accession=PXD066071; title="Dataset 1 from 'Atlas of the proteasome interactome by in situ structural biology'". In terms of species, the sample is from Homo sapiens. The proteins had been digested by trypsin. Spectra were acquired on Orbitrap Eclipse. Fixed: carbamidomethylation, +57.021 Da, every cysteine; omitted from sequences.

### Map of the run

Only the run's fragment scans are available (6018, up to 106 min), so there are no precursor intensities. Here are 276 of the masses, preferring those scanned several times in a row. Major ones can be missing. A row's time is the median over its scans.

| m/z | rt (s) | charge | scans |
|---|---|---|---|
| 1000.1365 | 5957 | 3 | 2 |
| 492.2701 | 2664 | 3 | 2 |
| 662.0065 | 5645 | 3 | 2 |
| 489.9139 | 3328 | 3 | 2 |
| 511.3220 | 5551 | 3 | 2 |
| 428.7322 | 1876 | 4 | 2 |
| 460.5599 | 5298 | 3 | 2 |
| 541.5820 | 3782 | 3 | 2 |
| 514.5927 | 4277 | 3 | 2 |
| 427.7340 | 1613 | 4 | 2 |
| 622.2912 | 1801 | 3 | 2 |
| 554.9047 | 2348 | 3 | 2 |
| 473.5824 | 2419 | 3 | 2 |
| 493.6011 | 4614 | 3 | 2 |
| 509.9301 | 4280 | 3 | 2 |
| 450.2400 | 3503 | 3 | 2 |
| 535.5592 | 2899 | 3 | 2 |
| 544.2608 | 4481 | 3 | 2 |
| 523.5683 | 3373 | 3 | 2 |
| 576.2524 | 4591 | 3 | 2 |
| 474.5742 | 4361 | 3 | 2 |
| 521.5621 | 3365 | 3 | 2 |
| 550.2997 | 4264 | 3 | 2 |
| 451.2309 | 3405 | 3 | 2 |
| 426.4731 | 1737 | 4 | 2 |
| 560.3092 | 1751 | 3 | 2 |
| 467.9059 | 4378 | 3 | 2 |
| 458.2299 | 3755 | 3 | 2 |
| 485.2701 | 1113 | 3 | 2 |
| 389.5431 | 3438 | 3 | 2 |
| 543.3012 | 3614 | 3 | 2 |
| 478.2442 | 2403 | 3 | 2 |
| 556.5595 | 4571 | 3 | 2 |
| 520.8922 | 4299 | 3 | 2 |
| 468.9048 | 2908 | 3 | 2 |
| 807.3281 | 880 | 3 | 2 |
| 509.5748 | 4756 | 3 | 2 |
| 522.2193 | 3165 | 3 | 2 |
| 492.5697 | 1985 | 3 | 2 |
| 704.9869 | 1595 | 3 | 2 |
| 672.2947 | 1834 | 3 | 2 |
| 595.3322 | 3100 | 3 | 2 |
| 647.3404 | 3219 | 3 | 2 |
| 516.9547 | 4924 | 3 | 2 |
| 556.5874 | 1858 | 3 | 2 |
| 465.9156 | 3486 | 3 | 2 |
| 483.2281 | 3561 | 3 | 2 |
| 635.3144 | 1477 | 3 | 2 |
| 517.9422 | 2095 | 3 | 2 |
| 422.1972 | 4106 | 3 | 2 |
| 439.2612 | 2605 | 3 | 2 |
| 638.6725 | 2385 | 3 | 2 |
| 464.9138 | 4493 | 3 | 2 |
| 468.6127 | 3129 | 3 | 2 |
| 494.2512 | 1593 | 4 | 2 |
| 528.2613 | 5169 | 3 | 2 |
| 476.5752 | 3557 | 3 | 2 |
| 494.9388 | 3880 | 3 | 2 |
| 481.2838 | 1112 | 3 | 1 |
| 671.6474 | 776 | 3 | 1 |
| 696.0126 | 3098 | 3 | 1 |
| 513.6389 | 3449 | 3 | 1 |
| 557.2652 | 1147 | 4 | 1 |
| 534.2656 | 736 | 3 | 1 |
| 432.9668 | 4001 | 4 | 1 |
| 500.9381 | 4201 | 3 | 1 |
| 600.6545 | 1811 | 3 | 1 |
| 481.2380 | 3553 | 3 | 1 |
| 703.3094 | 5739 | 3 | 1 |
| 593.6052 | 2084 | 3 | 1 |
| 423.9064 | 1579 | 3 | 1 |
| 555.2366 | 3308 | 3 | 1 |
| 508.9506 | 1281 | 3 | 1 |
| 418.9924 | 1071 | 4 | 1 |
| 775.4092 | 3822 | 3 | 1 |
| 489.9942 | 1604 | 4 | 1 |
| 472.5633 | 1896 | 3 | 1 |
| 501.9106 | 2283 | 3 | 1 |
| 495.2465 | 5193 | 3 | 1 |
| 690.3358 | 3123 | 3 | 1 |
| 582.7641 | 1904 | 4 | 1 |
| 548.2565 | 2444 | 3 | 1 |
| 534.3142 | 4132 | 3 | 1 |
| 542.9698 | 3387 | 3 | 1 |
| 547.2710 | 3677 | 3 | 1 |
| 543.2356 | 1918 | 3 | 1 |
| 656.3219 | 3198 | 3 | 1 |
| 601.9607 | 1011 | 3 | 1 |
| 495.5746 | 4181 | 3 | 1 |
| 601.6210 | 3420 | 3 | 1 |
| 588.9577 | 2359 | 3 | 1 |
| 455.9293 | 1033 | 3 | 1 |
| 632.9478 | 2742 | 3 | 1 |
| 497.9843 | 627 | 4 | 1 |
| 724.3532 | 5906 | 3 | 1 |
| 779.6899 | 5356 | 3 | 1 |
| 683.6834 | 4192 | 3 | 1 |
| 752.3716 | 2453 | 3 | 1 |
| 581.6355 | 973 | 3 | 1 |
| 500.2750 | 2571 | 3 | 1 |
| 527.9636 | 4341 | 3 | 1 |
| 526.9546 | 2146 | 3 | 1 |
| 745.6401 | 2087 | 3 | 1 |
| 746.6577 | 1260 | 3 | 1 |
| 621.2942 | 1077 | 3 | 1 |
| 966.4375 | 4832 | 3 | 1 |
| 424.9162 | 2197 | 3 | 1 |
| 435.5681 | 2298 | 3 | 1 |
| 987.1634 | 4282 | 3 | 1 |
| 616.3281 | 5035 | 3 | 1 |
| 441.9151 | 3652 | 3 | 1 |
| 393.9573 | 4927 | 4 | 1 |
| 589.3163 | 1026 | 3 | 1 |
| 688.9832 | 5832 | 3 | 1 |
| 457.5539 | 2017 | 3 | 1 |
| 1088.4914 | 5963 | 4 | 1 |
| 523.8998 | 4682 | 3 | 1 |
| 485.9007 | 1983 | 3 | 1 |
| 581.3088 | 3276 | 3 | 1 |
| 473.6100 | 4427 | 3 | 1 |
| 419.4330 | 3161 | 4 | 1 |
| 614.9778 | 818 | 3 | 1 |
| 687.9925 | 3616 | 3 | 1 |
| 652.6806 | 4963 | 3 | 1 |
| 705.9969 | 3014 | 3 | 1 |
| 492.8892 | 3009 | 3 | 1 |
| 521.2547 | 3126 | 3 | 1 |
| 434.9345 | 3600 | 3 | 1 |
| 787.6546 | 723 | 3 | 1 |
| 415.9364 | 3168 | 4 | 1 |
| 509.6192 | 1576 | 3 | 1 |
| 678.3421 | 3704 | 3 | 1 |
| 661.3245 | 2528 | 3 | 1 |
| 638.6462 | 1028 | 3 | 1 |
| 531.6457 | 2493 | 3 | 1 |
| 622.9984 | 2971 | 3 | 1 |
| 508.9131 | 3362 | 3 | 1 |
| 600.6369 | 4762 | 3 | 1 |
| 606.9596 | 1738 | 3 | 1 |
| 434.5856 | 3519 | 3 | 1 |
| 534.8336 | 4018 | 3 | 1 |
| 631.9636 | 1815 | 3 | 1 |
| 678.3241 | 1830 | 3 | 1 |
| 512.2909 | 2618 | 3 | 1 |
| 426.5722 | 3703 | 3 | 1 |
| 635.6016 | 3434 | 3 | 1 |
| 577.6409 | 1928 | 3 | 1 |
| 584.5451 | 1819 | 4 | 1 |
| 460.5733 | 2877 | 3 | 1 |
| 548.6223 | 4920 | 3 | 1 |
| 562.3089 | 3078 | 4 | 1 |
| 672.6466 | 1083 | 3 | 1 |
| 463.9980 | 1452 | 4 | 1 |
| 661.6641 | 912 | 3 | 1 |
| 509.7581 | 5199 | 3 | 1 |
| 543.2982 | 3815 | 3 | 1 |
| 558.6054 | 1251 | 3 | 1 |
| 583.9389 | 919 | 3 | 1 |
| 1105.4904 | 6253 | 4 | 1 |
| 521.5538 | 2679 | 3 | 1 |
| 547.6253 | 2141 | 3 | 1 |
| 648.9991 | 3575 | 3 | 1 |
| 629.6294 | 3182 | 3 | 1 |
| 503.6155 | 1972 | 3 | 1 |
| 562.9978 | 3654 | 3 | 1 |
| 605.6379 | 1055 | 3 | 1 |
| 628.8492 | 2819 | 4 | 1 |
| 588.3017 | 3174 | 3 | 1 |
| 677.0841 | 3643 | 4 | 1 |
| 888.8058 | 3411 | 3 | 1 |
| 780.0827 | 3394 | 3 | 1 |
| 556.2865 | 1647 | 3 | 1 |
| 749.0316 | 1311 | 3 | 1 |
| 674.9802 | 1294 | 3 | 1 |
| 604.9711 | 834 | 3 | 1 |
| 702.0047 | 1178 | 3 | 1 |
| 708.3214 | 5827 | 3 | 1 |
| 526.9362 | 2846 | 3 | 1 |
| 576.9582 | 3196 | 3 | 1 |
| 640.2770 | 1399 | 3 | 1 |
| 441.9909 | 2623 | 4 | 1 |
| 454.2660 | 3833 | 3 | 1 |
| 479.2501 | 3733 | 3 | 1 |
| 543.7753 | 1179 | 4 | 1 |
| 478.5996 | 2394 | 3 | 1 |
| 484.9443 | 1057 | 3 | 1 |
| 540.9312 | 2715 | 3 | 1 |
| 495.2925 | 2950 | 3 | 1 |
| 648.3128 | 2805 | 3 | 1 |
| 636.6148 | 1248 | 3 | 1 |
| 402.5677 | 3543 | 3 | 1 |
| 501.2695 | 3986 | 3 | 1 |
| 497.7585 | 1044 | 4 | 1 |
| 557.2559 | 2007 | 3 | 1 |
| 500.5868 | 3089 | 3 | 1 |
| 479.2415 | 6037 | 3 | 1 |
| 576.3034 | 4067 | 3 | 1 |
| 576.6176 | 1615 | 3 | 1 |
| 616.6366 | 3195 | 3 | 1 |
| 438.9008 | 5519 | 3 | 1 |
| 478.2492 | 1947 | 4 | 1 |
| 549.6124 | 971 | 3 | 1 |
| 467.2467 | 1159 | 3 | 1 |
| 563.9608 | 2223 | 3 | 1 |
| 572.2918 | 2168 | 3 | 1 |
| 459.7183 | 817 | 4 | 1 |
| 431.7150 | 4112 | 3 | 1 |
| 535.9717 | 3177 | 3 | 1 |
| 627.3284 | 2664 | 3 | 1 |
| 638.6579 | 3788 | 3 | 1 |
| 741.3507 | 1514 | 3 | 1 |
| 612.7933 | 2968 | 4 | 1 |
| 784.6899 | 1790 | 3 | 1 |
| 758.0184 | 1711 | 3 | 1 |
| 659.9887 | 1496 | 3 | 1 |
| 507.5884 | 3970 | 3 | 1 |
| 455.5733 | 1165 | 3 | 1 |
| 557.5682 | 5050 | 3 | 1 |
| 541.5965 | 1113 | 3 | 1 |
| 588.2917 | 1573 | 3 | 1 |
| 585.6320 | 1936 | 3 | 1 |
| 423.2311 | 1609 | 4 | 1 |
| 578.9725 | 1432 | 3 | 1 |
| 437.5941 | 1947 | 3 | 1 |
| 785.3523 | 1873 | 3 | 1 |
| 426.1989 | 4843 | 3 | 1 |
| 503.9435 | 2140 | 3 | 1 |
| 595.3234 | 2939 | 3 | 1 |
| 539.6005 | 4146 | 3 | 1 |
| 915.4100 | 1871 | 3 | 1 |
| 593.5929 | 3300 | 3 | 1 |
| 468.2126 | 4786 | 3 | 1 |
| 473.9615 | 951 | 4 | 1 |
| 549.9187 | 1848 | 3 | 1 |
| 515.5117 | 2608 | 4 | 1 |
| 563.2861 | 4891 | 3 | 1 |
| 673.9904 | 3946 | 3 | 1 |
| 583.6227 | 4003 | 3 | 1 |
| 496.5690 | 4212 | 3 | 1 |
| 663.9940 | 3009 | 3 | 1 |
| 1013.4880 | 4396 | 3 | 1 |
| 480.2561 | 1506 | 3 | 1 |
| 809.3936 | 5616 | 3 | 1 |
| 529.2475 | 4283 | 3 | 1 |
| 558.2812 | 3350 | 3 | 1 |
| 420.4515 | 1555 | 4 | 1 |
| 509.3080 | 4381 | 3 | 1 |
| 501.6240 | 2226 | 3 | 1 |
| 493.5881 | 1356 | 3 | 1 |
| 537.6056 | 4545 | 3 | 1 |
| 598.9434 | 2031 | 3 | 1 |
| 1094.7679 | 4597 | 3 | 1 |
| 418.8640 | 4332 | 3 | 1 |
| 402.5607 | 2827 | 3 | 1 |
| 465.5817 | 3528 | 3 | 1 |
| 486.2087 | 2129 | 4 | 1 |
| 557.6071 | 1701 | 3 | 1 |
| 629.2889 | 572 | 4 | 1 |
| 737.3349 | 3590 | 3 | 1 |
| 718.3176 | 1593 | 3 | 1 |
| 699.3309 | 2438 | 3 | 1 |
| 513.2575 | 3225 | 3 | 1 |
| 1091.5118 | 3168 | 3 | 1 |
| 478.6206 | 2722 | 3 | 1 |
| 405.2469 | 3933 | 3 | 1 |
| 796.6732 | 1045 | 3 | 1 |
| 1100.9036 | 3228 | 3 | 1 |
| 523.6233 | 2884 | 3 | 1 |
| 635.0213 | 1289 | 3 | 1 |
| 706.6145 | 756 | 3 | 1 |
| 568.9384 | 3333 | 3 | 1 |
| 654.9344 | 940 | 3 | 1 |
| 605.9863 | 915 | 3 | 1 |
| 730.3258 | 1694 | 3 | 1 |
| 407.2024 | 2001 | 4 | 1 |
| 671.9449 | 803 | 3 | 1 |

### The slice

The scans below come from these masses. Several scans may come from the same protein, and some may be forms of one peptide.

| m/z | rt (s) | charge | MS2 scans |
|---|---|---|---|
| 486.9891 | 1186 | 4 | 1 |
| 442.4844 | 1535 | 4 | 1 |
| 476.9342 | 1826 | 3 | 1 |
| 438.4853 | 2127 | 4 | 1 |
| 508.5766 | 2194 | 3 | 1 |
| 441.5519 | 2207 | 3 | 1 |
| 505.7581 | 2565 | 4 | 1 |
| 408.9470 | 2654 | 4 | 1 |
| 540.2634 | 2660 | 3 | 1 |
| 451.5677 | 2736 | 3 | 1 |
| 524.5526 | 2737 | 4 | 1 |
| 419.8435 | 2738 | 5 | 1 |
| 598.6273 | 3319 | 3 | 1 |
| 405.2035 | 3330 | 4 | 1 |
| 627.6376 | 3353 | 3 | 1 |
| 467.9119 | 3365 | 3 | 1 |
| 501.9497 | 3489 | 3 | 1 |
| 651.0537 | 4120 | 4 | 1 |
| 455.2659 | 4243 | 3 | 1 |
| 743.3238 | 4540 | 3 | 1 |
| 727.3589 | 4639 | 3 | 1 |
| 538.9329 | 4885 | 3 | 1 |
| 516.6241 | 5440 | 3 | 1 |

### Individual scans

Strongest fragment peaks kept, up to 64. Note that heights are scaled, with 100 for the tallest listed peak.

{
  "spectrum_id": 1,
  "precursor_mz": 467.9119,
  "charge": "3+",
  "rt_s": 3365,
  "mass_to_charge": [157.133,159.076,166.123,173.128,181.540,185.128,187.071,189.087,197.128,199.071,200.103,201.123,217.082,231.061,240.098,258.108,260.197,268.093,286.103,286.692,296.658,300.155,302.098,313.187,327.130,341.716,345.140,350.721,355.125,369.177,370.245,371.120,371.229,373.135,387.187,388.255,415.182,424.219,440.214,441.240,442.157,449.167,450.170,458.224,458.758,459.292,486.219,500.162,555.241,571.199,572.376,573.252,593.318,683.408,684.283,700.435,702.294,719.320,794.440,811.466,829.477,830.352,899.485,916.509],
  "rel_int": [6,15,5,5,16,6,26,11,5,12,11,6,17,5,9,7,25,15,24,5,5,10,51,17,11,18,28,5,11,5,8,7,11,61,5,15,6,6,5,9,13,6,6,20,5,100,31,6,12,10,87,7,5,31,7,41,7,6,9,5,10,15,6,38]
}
Peak labels: none made
Rank 1: no reliable match

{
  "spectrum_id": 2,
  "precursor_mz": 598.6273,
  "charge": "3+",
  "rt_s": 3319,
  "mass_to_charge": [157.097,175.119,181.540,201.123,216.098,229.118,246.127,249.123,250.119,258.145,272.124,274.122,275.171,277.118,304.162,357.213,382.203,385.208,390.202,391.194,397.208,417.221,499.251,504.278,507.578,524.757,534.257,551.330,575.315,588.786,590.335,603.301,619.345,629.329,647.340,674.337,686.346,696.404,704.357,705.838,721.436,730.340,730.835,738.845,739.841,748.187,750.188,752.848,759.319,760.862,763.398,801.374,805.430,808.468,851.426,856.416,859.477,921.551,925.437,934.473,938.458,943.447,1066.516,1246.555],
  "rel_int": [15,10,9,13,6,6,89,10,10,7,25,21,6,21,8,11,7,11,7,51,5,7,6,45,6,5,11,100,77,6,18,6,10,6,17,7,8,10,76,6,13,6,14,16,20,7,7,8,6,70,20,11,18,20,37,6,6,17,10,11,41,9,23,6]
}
Peak labels:
ion	m/z
y(1)	175.119
y(2)	304.162
y(3)	391.194
y(4)	504.278
y(5)	575.315
y(6)	704.357
y(7)	851.426
y(8)	938.458
y(9)	1066.516
b(2)	157.097
b(3)	272.124
b(4)	385.208
b(5)	499.251
b(8)	856.416
b(9)	943.447
y(6)-H2O	686.346
y(9)-H2O 2+	524.757
y(10)-H2O 2+	588.786
b(9)-H2O	925.437
a(4)	357.213
Rank 1: GVDINTQQSFEALSER [0.99]

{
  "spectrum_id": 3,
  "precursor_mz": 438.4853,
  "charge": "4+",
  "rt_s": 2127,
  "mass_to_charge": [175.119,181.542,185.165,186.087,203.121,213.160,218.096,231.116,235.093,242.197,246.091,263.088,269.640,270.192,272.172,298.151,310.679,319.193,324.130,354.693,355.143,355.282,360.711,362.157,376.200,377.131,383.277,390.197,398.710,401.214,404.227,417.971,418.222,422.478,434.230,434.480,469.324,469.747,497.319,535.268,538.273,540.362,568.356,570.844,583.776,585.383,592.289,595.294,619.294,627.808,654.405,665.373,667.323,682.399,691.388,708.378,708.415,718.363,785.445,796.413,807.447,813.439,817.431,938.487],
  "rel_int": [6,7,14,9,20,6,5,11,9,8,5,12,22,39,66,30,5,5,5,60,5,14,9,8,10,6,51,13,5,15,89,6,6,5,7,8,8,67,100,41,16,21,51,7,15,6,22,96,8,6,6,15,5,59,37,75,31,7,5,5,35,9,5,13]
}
Peak labels:
ion	m/z
y(1)	175.119
y(2)	272.172
y(3)	401.214
y(4)	538.273
y(4) 2+	269.640
y(5)	595.294
y(5) 2+	298.151
y(6)	708.378
y(6) 2+	354.693
y(7)	807.447
y(7) 2+	404.227
y(8)	938.487
y(8) 2+	469.747
y(9) 2+	535.268
y(10) 2+	592.289
y(11) 2+	627.808
b(2)	270.192
b(3)	383.277
b(4)	497.319
b(5)	568.356
b(6)	682.399
b(7)	813.439
y(10)-NH3 2+	583.776
y(11)-NH3 2+	619.294
b(6)-NH3	665.373
b(7)-NH3	796.413
b(7)-NH3 2+	398.710
a(2)	242.197
a(3)	355.282
a(4)	469.324
a(5)	540.362
a(6)	654.405
a(7)	785.445
precursor-NH3 4+	434.230
int(VL-CO)	185.165
int(NA)	186.087
int(MV-CO)	203.121
int(VL)	213.160
int(NM-CO)	218.096
int(MV)	231.116
int(MM-CO)	235.093
int(NM)	246.091
int(MM)	263.088
int(GHE)	324.130
int(MMV)	362.157
int(NMM)	377.131
precursor-NH3 4+ isotope	434.480
Rank 1: RLINANMMVLGHEPR [0.99]

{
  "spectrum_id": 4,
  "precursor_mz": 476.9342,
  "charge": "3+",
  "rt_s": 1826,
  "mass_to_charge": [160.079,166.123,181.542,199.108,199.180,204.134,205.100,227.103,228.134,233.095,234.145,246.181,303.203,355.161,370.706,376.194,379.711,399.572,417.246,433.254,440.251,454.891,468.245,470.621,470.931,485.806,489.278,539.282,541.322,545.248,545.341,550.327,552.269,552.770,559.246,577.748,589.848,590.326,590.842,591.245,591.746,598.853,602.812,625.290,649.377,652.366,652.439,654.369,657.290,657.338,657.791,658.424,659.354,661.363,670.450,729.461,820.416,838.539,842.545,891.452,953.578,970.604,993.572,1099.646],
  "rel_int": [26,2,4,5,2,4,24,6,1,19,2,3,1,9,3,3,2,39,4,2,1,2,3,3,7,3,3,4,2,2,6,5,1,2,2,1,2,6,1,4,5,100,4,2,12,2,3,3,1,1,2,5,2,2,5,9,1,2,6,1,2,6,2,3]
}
Peak labels:
ion	m/z
y(2)	204.134
y(3)	303.203
y(4)	417.246
y(5)	545.341
y(6)	658.424
y(7)	729.461
y(8)	842.545
y(9)	970.604
y(9) 2+	485.806
y(10)	1099.646
y(10) 2+	550.327
y(11) 2+	598.853
y(11) 3+	399.572
y(12) 2+	649.377
y(12) 3+	433.254
b(2)	233.095
y(9)-NH3	953.578
y(10)-H2O 2+	541.322
y(11)-H2O 2+	589.848
a(2)	205.100
precursor-H2O 3+	470.931
int(TP)	199.108
int(PE)	227.103
int(PEQ)	355.161
int(PEQL)	468.245
int(PEQLA)	539.282
int(PEQLAI)	652.366
Rank 1: MTPEQLAIKNVGK [0.99]

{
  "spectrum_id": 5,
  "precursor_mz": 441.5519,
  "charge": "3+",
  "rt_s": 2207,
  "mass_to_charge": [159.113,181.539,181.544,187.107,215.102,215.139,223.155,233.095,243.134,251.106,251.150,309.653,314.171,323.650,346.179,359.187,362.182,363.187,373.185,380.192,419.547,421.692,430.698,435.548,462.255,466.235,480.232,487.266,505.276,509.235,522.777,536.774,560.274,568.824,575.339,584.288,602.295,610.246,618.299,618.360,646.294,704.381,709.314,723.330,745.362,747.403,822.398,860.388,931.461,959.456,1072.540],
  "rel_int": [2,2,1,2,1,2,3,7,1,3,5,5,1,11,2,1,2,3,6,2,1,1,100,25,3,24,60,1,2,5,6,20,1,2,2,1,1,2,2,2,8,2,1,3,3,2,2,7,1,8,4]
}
Peak labels:
ion	m/z
y(2)	251.106
b(2)	251.150
b(3)	380.192
b(4)	509.235
b(5)	646.294
b(5) 2+	323.650
b(6)	745.362
b(6) 2+	373.185
b(7)	860.388
b(7) 2+	430.698
b(8)	959.456
b(8) 2+	480.232
b(9)	1072.540
b(9) 2+	536.774
b(10) 2+	602.295
y(2)-H2O	233.095
y(3)-H2O	346.179
y(5)-H2O	560.274
y(10)-H2O 2+	584.288
b(3)-H2O	362.182
b(7)-H2O 2+	421.692
a(2)	223.155
a(5)	618.299
a(8)	931.461
precursor-H2O 3+	435.548
int(VD-CO)	187.107
int(VD)	215.102
int(LE-CO)	215.139
int(LE)	243.134
int(VDV)	314.171
Rank 1: HLEEHVDVLMT [0.99]

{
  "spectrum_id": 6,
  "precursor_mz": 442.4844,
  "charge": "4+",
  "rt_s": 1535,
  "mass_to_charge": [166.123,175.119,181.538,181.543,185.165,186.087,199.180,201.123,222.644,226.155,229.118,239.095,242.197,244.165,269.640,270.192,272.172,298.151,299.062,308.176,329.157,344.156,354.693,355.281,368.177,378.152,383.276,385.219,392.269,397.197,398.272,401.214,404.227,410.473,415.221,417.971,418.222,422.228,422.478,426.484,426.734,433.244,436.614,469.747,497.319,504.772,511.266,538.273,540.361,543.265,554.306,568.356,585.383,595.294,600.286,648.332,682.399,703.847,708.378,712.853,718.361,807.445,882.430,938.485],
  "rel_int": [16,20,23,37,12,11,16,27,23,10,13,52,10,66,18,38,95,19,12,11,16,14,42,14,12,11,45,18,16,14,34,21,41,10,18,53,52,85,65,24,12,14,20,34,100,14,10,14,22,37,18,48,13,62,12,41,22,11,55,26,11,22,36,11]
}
Compared with scan 3, this peptide measures about 16.00 Da heavier. The peaks in common include that scan's y(5), y(5) 2+, y(6), y(6) 2+, y(7), y(7) 2+, y(8) and y(8) 2+. Moved by the same mass, divided by the ion's charge: that scan's y(9) 2+ to 543.265, y(10) 2+ to 600.286.
Peak labels:
ion	m/z
y(1)	175.119
y(2)	272.172
y(3)	401.214
y(4)	538.273
y(4) 2+	269.640
y(5)	595.294
y(5) 2+	298.151
y(6)	708.378
y(6) 2+	354.693
y(7)	807.445
y(7) 2+	404.227
y(8)	938.485
y(8) 2+	469.747
y(9) 2+	543.265
y(10) 2+	600.286
b(2)	270.192
b(3)	383.276
b(4)	497.319
b(5)	568.356
b(6)	682.399
b(7) 2+	415.221
y(9)-CH4SO 2+	511.266
a(2)	242.197
a(3)	355.281
a(5)	540.361
precursor-CH4SO 4+	426.484
int(NA)	186.087
int(M[Oxidation]MV)	378.152
precursor-CH4SO 4+ isotope	426.734
Rank 1: RLINANM[Oxidation]MVLGHEPR [0.99]

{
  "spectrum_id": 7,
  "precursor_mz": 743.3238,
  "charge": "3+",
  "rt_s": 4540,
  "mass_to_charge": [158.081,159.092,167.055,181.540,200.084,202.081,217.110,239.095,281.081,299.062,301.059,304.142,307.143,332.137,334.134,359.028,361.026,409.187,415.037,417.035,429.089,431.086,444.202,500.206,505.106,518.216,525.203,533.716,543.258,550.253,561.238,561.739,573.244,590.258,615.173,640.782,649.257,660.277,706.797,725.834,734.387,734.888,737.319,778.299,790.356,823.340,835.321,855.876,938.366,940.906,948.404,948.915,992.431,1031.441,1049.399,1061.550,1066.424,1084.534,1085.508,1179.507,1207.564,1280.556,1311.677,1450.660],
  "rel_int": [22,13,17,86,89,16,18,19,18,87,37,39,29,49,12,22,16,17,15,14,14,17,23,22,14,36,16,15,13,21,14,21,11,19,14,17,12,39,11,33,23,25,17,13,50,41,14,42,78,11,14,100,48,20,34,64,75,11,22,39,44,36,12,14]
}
Peak labels:
ion	m/z
y(2)	307.143
y(3)	444.202
y(4)	573.244
y(5)	660.277
y(6)	823.340
y(7)	938.366
y(8)	1066.424
y(8) 2+	533.716
y(9)	1179.507
y(9) 2+	590.258
y(10)	1280.556
y(10) 2+	640.782
y(12)	1450.660
y(12) 2+	725.834
y(13) 2+	790.356
y(14) 2+	855.876
b(5)	778.299
b(6)	835.321
b(7)	948.404
y(8)-NH3	1049.399
y(8)-NH3 2+	525.203
b(8)-H2O	1031.441
precursor-H2O 3+	737.319
Imm-W	159.092
Rank 1: K[Succinyl]SW[Oxidation]MEGLTLQDYSEHCK [0.90]

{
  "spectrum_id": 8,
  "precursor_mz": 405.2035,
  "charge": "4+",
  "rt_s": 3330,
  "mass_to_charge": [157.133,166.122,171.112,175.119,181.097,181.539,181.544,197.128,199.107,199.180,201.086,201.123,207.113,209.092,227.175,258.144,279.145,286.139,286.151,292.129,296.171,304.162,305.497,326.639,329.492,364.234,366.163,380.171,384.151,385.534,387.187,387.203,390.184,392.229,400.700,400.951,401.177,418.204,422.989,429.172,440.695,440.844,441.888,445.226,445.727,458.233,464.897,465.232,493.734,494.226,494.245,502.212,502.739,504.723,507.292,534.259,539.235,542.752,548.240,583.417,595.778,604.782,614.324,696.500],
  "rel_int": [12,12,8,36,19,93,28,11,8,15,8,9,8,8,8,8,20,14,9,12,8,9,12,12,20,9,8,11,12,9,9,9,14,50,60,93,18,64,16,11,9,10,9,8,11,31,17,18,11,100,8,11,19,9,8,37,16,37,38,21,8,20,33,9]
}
Peak labels:
ion	m/z
y(1)	175.119
y(2)	304.162
y(3)	418.204
y(5)	614.324
y(6) 2+	384.151
y(7) 2+	440.695
y(8) 2+	504.723
y(9) 2+	548.240
y(10) 2+	604.782
y(2)-H2O	286.151
y(3)-NH3	401.177
y(9)-H2O 2+	539.235
y(10)-H2O 2+	595.778
b(2)-NH3	209.092
b(3)-H2O	279.145
b(4)-H2O	392.229
precursor-H2O 4+	400.700
precursor-H2O 4+ isotope	400.951
Rank 1: QPAIISQLDPVNER + a calcium ion in place of two protons (+37.947 Da) (site open) [0.90]

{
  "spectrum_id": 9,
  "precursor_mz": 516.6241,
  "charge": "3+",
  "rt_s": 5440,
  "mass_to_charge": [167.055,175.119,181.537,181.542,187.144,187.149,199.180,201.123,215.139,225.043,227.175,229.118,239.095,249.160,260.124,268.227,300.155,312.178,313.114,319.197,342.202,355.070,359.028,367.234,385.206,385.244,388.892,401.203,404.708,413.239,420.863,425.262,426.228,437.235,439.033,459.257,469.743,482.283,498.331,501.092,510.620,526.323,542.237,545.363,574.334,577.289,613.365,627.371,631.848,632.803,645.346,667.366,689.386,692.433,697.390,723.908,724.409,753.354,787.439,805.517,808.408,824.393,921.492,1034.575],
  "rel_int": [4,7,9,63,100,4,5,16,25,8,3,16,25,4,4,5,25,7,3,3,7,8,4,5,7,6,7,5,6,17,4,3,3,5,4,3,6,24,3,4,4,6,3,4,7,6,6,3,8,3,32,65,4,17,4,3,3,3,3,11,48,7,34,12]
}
Peak labels:
ion	m/z
y(1)	175.119
y(2)	312.178
y(3)	425.262
y(4)	482.283
y(5)	645.346
y(6)	808.408
y(6) 2+	404.708
y(7)	921.492
y(8)	1034.575
y(9) 2+	574.334
y(10) 2+	631.848
y(11) 2+	667.366
y(12) 2+	723.908
b(2)	215.139
b(4)	401.203
b(6)	627.371
a(2)	187.144
precursor-H2O 3+	510.620
int(IL-CO)	199.180
int(DI-CO)	201.123
int(IL)	227.175
int(DI)	229.118
int(LAD)	300.155
int(DIL)	342.202
int(LADI)	413.239
y(12) 2+ isotope	724.409
Rank 1: TLADILLYYGLHR [0.99]

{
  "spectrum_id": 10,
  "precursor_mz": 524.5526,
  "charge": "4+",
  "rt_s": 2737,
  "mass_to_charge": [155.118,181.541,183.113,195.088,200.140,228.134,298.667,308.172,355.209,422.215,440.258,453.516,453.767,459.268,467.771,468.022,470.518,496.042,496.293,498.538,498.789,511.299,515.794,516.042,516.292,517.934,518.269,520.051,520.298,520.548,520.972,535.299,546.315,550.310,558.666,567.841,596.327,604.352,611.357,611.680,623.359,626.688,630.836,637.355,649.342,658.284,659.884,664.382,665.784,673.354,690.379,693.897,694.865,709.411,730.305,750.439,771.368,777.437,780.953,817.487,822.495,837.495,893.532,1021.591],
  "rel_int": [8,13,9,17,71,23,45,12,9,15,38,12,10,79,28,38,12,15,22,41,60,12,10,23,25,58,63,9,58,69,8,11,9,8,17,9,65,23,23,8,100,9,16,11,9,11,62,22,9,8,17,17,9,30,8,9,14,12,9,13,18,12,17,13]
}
Peak labels:
ion	m/z
y(4)	459.268
y(5)	596.327
y(5) 2+	298.667
y(6)	709.411
y(6) 2+	355.209
y(7)	822.495
y(8)	893.532
y(9)	1021.591
y(9) 2+	511.299
y(10) 2+	567.841
y(11) 2+	611.357
y(12) 2+	659.884
y(12) 3+	440.258
y(14) 2+	780.953
y(14) 3+	520.972
y(15) 2+	837.495
y(15) 3+	558.666
y(16) 3+	604.352
y(16) 4+	453.516
y(17) 3+	623.359
y(17) 4+	467.771
y(18) 4+	496.042
b(2)	228.134
b(4)	422.215
b(5)	535.299
b(6)	649.342
b(7)	777.437
b(12) 2+	637.355
b(13) 2+	693.897
b(14) 2+	750.439
b(15) 3+	546.315
b(5)-NH3	518.269
a(2)	200.140
precursor-H2O 4+	520.051
precursor-NH3 4+	520.298
int(GH)	195.088
int(LGH)	308.172
y(16) 4+ isotope	453.767
y(17) 4+ isotope	468.022
y(18) 4+ isotope	496.293
precursor-NH3 4+ isotope	520.548
Rank 1: NLGHLNKPSIQALIHGLNR [0.99]

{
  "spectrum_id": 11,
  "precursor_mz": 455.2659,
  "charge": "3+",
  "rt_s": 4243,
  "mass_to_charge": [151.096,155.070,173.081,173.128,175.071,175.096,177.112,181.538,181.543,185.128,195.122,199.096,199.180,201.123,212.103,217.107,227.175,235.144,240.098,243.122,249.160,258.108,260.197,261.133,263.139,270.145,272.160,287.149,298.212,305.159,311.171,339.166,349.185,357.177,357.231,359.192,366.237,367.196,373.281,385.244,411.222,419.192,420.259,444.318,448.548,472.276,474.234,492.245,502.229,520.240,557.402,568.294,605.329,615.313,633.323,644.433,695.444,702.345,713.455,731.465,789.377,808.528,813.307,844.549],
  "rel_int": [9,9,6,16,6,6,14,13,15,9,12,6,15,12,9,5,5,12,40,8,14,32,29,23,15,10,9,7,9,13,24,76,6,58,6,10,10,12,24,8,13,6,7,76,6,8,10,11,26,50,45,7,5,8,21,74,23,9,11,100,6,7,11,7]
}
Peak labels:
ion	m/z
y(2)	260.197
y(3)	373.281
y(4)	444.318
y(5)	557.402
y(6)	644.433
y(7)	731.465
y(7) 2+	366.237
y(8)	844.549
b(2)	258.108
b(3)	357.177
b(4)	520.240
b(5)	633.323
y(7)-H2O	713.455
y(7)-H2O 2+	357.231
b(2)-H2O	240.098
b(3)-H2O	339.166
b(4)-H2O	502.229
b(5)-H2O	615.313
b(6)-H2O	702.345
b(7)-H2O	789.377
a(4)	492.245
a(5)	605.329
int(IS-CO)	173.128
int(SS)	175.071
int(LA)	185.128
int(LL-CO)	199.180
int(IS)	201.123
int(LL)	227.175
int(VY-CO)	235.144
int(VY)	263.139
int(SLA)	272.160
int(LAL)	298.212
int(SSLA)	359.192
int(SLAL)	385.244
Rank 1: EQVYISSLALLK [0.99]

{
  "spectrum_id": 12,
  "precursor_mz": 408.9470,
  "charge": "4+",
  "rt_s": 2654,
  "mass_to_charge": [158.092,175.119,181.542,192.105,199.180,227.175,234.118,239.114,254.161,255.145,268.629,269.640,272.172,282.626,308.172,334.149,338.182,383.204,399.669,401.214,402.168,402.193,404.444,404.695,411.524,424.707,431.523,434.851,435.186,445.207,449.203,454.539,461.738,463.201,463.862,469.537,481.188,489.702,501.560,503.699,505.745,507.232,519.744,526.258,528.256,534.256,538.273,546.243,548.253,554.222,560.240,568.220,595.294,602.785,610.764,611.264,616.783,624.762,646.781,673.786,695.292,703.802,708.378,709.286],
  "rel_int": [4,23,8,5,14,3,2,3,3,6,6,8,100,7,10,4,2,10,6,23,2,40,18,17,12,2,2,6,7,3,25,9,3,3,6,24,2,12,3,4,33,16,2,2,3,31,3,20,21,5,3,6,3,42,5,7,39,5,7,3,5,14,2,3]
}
Peak labels: none made
Rank 1: unassigned

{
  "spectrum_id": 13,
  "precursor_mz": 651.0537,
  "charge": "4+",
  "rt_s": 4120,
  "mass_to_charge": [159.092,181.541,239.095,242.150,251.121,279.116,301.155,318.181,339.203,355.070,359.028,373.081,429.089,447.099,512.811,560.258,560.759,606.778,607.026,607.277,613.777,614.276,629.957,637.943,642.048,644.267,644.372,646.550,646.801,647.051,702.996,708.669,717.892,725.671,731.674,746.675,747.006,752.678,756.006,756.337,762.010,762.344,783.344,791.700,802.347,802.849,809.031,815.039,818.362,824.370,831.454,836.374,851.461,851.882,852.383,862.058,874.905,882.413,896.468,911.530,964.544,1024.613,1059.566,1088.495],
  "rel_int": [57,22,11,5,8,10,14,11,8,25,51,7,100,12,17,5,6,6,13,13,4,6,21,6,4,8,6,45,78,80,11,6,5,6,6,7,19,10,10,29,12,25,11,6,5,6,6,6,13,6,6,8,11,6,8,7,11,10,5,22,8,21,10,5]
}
Peak labels:
ion	m/z
y(2)	318.181
y(7)	836.374
y(13) 2+	802.347
y(14) 2+	851.882
b(19) 3+	708.669
b(20) 3+	762.010
b(7)-NH3	783.344
b(8)-NH3	882.413
b(15)-NH3 2+	874.905
precursor-H2O 4+	646.550
precursor-NH3 4+	646.801
Imm-W	159.092
precursor-NH3 4+ isotope	647.051
b(20) 3+ isotope	762.344
y(13) 2+ isotope	802.849
y(14) 2+ isotope	852.383
Rank 1: QTGRPEMVVGWYHSHPGFGCWL [0.60]

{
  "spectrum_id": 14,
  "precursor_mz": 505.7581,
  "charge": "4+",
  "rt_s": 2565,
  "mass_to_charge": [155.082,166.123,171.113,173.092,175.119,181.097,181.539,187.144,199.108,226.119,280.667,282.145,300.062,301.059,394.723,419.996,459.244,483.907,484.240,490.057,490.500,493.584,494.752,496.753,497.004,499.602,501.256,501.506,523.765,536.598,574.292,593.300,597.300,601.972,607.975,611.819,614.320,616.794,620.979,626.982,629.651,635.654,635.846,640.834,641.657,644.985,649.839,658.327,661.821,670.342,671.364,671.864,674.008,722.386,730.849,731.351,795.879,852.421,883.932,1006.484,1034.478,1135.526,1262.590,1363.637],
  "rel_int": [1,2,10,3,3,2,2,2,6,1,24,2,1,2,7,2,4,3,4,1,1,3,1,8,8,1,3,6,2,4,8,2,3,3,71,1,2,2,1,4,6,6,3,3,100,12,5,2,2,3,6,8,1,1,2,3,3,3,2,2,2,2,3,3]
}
Peak labels:
ion	m/z
y(1)	175.119
y(4) 2+	280.667
y(6) 2+	394.723
y(7) 2+	459.244
y(8) 2+	523.765
y(9) 2+	597.300
y(10) 2+	661.821
y(11) 3+	493.584
y(12) 3+	536.598
y(13) 3+	574.292
y(14) 3+	607.975
y(15) 3+	641.657
b(2)	199.108
b(10) 2+	616.794
b(12) 2+	730.849
y(5)-NH3	658.327
y(11)-NH3 2+	731.351
y(12)-NH3 2+	795.879
y(13)-NH3 2+	852.421
b(2)-H2O	181.097
b(3)-H2O	282.145
a(2)	171.113
precursor-H2O 4+	501.256
precursor-NH3 4+	501.506
precursor 3+	674.008
Rank 1: PTTIEREFEELDTQRR [0.99]

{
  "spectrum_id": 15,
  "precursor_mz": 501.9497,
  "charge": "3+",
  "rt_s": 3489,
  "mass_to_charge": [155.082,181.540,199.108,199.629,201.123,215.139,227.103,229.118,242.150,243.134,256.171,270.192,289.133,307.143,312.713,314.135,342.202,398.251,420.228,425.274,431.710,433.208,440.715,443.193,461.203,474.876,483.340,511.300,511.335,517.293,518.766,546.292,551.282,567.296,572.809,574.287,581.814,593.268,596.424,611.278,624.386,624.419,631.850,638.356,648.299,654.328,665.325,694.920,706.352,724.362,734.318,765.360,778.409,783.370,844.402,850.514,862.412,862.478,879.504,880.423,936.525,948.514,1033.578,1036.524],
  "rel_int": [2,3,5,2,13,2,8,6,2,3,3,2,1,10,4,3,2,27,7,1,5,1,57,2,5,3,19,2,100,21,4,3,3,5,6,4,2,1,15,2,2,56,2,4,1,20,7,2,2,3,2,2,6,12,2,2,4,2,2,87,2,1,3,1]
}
Peak labels:
ion	m/z
y(2)	307.143
y(3)	420.228
y(4)	567.296
y(5)	654.328
y(6)	783.370
y(7)	880.423
y(7) 2+	440.715
b(2)	270.192
b(3)	398.251
b(3) 2+	199.629
b(4)	511.335
b(4) 2+	256.171
b(5)	624.419
b(5) 2+	312.713
b(7)	850.514
y(2)-H2O	289.133
y(6)-H2O	765.360
y(7)-H2O	862.412
y(7)-H2O 2+	431.710
a(4)	483.340
a(5)	596.424
int(PE-CO)	199.108
int(PE)	227.103
int(LQ)	242.150
int(PES)	314.135
int(PESF)	461.203
int(PESFI)	574.287
int(PESFIC)	734.318
Rank 1: RLQLLPESFICK [0.99]

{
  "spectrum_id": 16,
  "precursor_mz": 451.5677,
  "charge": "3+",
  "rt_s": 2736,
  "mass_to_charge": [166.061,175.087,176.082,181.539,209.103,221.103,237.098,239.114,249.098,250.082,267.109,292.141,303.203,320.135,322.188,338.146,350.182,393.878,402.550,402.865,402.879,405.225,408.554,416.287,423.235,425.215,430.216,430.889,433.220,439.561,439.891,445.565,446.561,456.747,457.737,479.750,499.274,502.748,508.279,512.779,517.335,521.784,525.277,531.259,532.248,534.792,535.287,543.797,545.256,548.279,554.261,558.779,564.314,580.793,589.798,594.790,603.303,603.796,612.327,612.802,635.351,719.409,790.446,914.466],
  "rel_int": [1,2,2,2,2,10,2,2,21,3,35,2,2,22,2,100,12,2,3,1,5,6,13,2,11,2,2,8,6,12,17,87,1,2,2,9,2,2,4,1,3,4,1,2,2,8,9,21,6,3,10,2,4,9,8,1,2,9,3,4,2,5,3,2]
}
Peak labels: none made
Rank 1: unknown

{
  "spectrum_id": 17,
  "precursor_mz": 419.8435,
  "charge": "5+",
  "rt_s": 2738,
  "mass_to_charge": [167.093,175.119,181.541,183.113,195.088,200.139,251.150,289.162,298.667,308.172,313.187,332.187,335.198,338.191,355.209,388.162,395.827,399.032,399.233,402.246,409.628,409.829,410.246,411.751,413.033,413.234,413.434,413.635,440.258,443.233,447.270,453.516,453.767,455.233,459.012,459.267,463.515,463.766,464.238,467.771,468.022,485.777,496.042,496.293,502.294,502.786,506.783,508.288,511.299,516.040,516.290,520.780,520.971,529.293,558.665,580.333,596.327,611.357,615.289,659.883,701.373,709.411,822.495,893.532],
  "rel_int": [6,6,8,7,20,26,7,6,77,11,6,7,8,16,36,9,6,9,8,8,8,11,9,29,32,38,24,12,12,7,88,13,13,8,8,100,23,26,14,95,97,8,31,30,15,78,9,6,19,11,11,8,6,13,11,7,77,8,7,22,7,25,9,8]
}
The same neutral mass as scan 10, in a different charge state and at about the same time. Recurring here: that scan's y(7), y(8), y(9) 2+, y(11) 2+, y(12) 2+, y(12) 3+, y(14) 3+ and y(15) 3+.
Peak labels:
ion	m/z
y(1)	175.119
y(2)	289.162
y(3)	402.246
y(4)	459.267
y(5)	596.327
y(5) 2+	298.667
y(6)	709.411
y(6) 2+	355.209
y(7)	822.495
y(7) 2+	411.751
y(8)	893.532
y(8) 2+	447.270
y(9) 2+	511.299
y(11) 2+	611.357
y(12) 2+	659.883
y(12) 3+	440.258
y(14) 3+	520.971
y(15) 3+	558.665
y(9)-NH3 2+	502.786
b(10)-NH3 2+	529.293
a(2)	200.139
int(GH-CO)	167.093
int(GH)	195.088
int(HL)	251.150
int(LGH)	308.172
int(KPS)	313.187
Rank 1: NLGHLNKPSIQALIHGLNR [0.99]

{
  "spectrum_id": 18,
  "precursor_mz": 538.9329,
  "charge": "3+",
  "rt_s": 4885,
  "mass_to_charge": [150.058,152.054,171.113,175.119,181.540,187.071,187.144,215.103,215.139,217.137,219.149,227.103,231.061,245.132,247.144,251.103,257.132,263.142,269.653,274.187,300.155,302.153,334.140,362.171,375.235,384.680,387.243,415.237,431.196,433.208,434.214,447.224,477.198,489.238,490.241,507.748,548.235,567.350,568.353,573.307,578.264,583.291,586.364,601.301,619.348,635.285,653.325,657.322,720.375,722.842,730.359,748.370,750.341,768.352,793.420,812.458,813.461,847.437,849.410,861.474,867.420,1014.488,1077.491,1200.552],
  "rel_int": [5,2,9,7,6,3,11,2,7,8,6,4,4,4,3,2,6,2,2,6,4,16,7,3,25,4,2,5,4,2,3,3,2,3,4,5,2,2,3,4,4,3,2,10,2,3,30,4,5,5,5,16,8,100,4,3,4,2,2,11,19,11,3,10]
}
Peak labels:
ion	m/z
y(1)	175.119
y(2)	274.187
y(3)	375.235
y(4) 2+	269.653
y(5)	653.325
y(6)	768.352
y(6) 2+	384.680
y(7)	867.420
y(7) 2+	434.214
y(8)	1014.488
y(8) 2+	507.748
y(10)	1200.552
y(11) 2+	657.322
y(12) 2+	722.842
b(2)	171.113
b(3)	302.153
b(4)	415.237
b(6)	601.301
b(7)	748.370
b(8)	847.437
b(10)	1077.491
y(6)-H2O	750.341
y(7)-H2O	849.410
b(6)-H2O	583.291
b(7)-H2O	730.359
a(4)	387.243
a(6)	573.307
a(7)	720.375
int(GE)	187.071
int(VD)	215.103
int(LM-CO)	217.137
int(FV-CO)	219.149
int(DD)	231.061
int(LM)	245.132
int(FV)	247.144
int(LGE)	300.155
int(GEF)	334.140
int(FVD)	362.171
int(MLGE)	431.196
int(GEFV)	433.208
int(LGEF)	447.224
int(FVDD)	477.198
Rank 1: GLMLGEFVDDYTVR [0.99]

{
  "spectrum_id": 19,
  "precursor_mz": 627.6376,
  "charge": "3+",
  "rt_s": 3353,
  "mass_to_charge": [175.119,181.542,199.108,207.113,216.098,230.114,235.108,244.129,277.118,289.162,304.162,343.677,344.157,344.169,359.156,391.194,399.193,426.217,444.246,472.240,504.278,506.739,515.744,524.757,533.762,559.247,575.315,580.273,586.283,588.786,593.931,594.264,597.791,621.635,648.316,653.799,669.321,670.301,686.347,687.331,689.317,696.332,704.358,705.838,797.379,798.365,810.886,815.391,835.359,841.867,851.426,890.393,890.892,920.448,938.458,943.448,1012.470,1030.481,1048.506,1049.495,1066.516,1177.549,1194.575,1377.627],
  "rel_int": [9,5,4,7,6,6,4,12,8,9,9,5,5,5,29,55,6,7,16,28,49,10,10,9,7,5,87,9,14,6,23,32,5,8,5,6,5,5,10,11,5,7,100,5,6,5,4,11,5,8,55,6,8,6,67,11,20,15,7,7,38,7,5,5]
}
Compared with scan 2, this peptide measures about 87.03 Da heavier. Recurring here: scan 2's y(2), y(3), y(4), y(5), y(6), y(7), y(8) and y(9). Moved by the same mass: scan 2's b(2) to 244.129 (b(3) here), b(3) to 359.156 (b(4) here), b(4) to 472.240 (b(5) here), b(5) to 586.283 (b(6) here), b(8) to 943.448 (b(9) here).
Peak labels:
ion	m/z
y(1)	175.119
y(2)	304.162
y(3)	391.194
y(4)	504.278
y(5)	575.315
y(6)	704.358
y(7)	851.426
y(7) 2+	426.217
y(8)	938.458
y(9)	1066.516
y(9) 2+	533.762
y(10)	1194.575
y(10) 2+	597.791
y(11) 2+	648.316
b(3)	244.129
b(4)	359.156
b(5)	472.240
b(6)	586.283
b(7)	687.331
b(8)	815.391
b(9)	943.448
b(10)	1030.481
b(11)	1177.549
b(13)	1377.627
y(6)-H2O	686.347
y(6)-H2O 2+	343.677
y(6)-NH3 2+	344.169
y(8)-H2O	920.448
y(9)-H2O	1048.506
y(9)-NH3	1049.495
y(9)-H2O 2+	524.757
y(10)-H2O 2+	588.786
y(12)-H2O 2+	696.332
y(14)-NH3 2+	810.886
b(7)-H2O	669.321
b(7)-NH3	670.301
b(8)-H2O	797.379
b(8)-NH3	798.365
b(10)-H2O	1012.470
a(5)	444.246
precursor-H2O 3+	621.635
int(SF-CO)	207.113
int(NT)	216.098
int(TQ)	230.114
int(SF)	235.108
int(FE)	277.118
int(NTQ)	344.157
Rank 1: SGVDINTQQSFEALSER [0.99]

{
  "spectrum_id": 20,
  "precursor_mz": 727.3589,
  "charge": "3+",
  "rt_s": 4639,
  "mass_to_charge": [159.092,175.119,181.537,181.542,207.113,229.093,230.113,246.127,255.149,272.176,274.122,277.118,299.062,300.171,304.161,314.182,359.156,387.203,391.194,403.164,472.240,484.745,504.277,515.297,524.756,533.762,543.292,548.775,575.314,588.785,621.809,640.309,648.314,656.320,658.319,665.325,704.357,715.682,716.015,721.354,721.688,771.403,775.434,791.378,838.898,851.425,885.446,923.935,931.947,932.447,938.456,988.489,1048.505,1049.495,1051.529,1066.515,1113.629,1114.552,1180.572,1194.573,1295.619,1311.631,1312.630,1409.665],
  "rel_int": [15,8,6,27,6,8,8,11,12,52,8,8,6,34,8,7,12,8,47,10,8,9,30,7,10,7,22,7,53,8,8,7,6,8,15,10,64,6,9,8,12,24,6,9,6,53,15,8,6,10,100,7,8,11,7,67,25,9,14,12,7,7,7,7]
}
Compared with scan 19, the neutral mass is about 299.16 Da heavier. Shared peaks include that scan's y(5), y(6), y(7), y(8), y(9), y(9) 2+, y(10) and y(11) 2+. Moved by the same mass: that scan's b(3) to 543.292 (b(5) here), b(4) to 658.319 (b(6) here), b(5) to 771.403 (b(7) here), b(6) to 885.446 (b(8) here), b(8) to 1114.552 (b(10) here).
Peak labels:
ion	m/z
y(1)	175.119
y(2)	304.161
y(3)	391.194
y(4)	504.277
y(5)	575.314
y(6)	704.357
y(7)	851.425
y(8)	938.456
y(9)	1066.515
y(9) 2+	533.762
y(10)	1194.573
y(11)	1295.619
y(11) 2+	648.314
y(12)	1409.665
b(2)	300.171
b(3)	387.203
b(5)	543.292
b(6)	658.319
b(7)	771.403
b(8)	885.446
b(10)	1114.552
y(9)-H2O	1048.505
y(9)-NH3	1049.495
y(9)-H2O 2+	524.756
y(10)-H2O 2+	588.785
y(17)-H2O 2+	931.947
y(17)-NH3 2+	932.447
y(18)-H2O 2+	988.489
b(6)-H2O	640.309
b(12)-H2O	1311.631
a(2)	272.176
a(5)	515.297
precursor-H2O 3+	721.354
precursor-NH3 3+	721.688
int(TQ)	230.113
int(FE)	277.118
int(SGVD)	359.156
Imm-W	159.092
b(12)-H2O isotope	1312.630
Rank 1: WLSGVDINTQQSFEALSER [0.99]

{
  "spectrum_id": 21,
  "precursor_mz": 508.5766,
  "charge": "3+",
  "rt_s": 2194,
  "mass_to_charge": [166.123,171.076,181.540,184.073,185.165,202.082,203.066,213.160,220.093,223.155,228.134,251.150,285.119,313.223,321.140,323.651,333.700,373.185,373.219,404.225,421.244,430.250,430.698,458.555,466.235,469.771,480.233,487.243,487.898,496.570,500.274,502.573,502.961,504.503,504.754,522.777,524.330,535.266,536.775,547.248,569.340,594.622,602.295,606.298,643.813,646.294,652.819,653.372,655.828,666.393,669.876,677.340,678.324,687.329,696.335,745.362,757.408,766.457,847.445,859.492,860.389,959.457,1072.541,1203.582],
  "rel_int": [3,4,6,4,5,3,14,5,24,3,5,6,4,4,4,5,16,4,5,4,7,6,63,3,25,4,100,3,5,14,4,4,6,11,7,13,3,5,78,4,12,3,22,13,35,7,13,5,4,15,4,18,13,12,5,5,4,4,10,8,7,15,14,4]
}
Relative to scan 5, the neutral mass is about 201.07 Da heavier. Recurring here: that scan's b(6) 2+, b(7), b(7) 2+, b(8), b(8) 2+, b(9), b(9) 2+ and b(10) 2+.
Peak labels:
ion	m/z
y(2)	220.093
y(3)	321.140
b(2)	251.150
b(5)	646.294
b(5) 2+	323.651
b(6)	745.362
b(6) 2+	373.185
b(7)	860.389
b(7) 2+	430.698
b(8)	959.457
b(8) 2+	480.233
b(9)	1072.541
b(9) 2+	536.775
b(10)	1203.582
b(10) 2+	602.295
b(11) 2+	652.819
b(12) 2+	696.335
y(2)-H2O	202.082
y(2)-NH3	203.066
b(11)-H2O 2+	643.813
b(12)-H2O 2+	687.329
a(2)	223.155
precursor-H2O 3+	502.573
int(VL-CO)	185.165
int(VL)	213.160
Rank 1: HLEEHVDVLMTSN [0.99]

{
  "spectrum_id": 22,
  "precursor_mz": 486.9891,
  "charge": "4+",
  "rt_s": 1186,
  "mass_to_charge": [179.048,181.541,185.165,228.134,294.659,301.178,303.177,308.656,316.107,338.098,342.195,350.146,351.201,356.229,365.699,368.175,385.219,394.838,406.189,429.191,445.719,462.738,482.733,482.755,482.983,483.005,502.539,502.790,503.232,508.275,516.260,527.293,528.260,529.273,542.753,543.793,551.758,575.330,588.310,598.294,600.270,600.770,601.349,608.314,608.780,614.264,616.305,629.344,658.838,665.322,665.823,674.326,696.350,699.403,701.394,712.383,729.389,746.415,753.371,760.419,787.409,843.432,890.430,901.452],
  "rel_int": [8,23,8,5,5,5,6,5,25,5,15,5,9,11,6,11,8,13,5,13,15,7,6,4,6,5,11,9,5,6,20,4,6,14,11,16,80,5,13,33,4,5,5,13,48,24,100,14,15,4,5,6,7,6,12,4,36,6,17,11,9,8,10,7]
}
Peak labels:
ion	m/z
y(1)	179.048
y(2)	316.107
y(3)	429.191
y(4)	528.260
y(6)	696.350
y(7)	753.371
y(8)	890.430
y(8) 2+	445.719
y(9) 2+	503.232
y(10) 2+	551.758
y(10) 3+	368.175
y(11) 2+	608.780
y(11) 3+	406.189
y(12) 2+	665.322
b(3)	385.219
b(5)	529.273
b(6)	616.305
b(6) 2+	308.656
b(7)	729.389
b(8)	843.432
y(10)-H2O 2+	542.753
y(11)-NH3 2+	600.270
b(6)-H2O	598.294
a(6)	588.310
a(7)	701.394
precursor-NH3 4+	482.733
int(LN)	228.134
int(PDH)	350.146
precursor-NH3 4+ isotope	482.983
y(11)-NH3 2+ isotope	600.770
y(12) 2+ isotope	665.823
Rank 1: VRESGSLNPDHGPAVIHC [0.99]

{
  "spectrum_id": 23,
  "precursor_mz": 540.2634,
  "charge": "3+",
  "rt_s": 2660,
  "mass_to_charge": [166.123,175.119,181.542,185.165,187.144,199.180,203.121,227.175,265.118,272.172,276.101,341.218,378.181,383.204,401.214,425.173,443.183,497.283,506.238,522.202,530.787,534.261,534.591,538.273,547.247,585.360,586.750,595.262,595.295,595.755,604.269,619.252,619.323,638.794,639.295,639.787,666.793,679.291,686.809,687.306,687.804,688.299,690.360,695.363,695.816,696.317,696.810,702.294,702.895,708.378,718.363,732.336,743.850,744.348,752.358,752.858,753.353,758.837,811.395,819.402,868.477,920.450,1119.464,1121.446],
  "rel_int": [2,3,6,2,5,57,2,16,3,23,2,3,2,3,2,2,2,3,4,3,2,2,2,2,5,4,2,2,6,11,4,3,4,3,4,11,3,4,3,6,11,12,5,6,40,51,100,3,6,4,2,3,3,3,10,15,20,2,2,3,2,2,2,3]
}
Peak labels:
ion	m/z
y(1)	175.119
y(2)	272.172
y(3)	425.173
y(5)	619.252
y(6)	732.336
y(9) 2+	547.247
y(10) 2+	604.269
y(11) 2+	639.787
y(12) 2+	696.810
y(13) 2+	753.353
b(2)	227.175
b(3)	341.218
y(10)-H2O 2+	595.262
y(10)-NH3 2+	595.755
y(12)-H2O 2+	687.804
y(12)-NH3 2+	688.299
y(13)-H2O 2+	744.348
a(2)	199.180
precursor-H2O 3+	534.261
precursor-NH3 3+	534.591
Rank 1: LINANMMVLGHEPR with an aluminium ion in place of three protons (+23.958 Da); the site is not settled [0.90]

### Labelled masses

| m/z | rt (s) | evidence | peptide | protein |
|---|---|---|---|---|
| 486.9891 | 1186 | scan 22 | VRESGSLNPDHGPAVIHC | PTPN2 |
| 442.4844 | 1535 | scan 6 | RLINANM[Oxidation]MVLGHEPR | PSMD14 |
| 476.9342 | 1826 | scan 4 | MTPEQLAIKNVGK | PSMD14 |
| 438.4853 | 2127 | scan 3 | RLINANMMVLGHEPR | PSMD14 |
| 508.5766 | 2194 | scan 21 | HLEEHVDVLMTSN | PSMD14 |
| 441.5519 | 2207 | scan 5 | HLEEHVDVLMT | PSMD14 |
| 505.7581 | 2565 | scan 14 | PTTIEREFEELDTQRR | PTPN2 |
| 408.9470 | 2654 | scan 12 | no label | - |
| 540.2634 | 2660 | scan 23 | LINANMMVLGHEPR plus an aluminium ion in place of three protons (+23.958 Da), site not determined | PSMD14 |
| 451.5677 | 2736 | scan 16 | no label | - |
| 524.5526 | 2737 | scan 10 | NLGHLNKPSIQALIHGLNR | PSMD14 |
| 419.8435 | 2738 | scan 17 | NLGHLNKPSIQALIHGLNR | PSMD14 |
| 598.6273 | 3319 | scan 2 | GVDINTQQSFEALSER | PSMD14 |
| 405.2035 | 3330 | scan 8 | QPAIISQLDPVNER + a calcium ion in place of two protons (+37.947 Da) (site open) | DHX9 |
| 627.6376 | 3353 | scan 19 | SGVDINTQQSFEALSER | PSMD14 |
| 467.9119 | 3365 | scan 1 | no label | - |
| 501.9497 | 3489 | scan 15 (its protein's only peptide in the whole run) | RLQLLPESFICK | FBXO7 (rests on one peptide) |
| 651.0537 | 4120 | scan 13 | QTGRPEMVVGWYHSHPGFGCWL (uncertain) | PSMD14, if the peptide is right |
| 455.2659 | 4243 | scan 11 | EQVYISSLALLK | PSMD14 |
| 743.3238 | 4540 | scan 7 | K[Succinyl]SW[Oxidation]MEGLTLQDYSEHCK | PSMD14 |
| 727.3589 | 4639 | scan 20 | WLSGVDINTQQSFEALSER | PSMD14 |
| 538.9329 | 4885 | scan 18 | GLMLGEFVDDYTVR | PSMD14 |
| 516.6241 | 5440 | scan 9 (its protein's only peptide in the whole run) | TLADILLYYGLHR | EEF1E1 (rests on one peptide) |

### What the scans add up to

- Scans 2, 3, 4, 5, 6, 7, 10, 11, 17, 18, 19, 20, 21 and 23: 12 peptides of 26S proteasome non-ATPase regulatory subunit 14 (PSMD14, O00487). These scans cover residues 29-40, 55-68, 121-139, 161-175, 180-198, 223-239, 265-277 and 283-295 of its 310 residues. Scan 13 may belong here too.
- Scans 14 and 22: 2 peptides of Tyrosine-protein phosphatase non-receptor type 2 (PTPN2, P17706). These scans cover residues 2-17 and 199-216 of its 415 residues.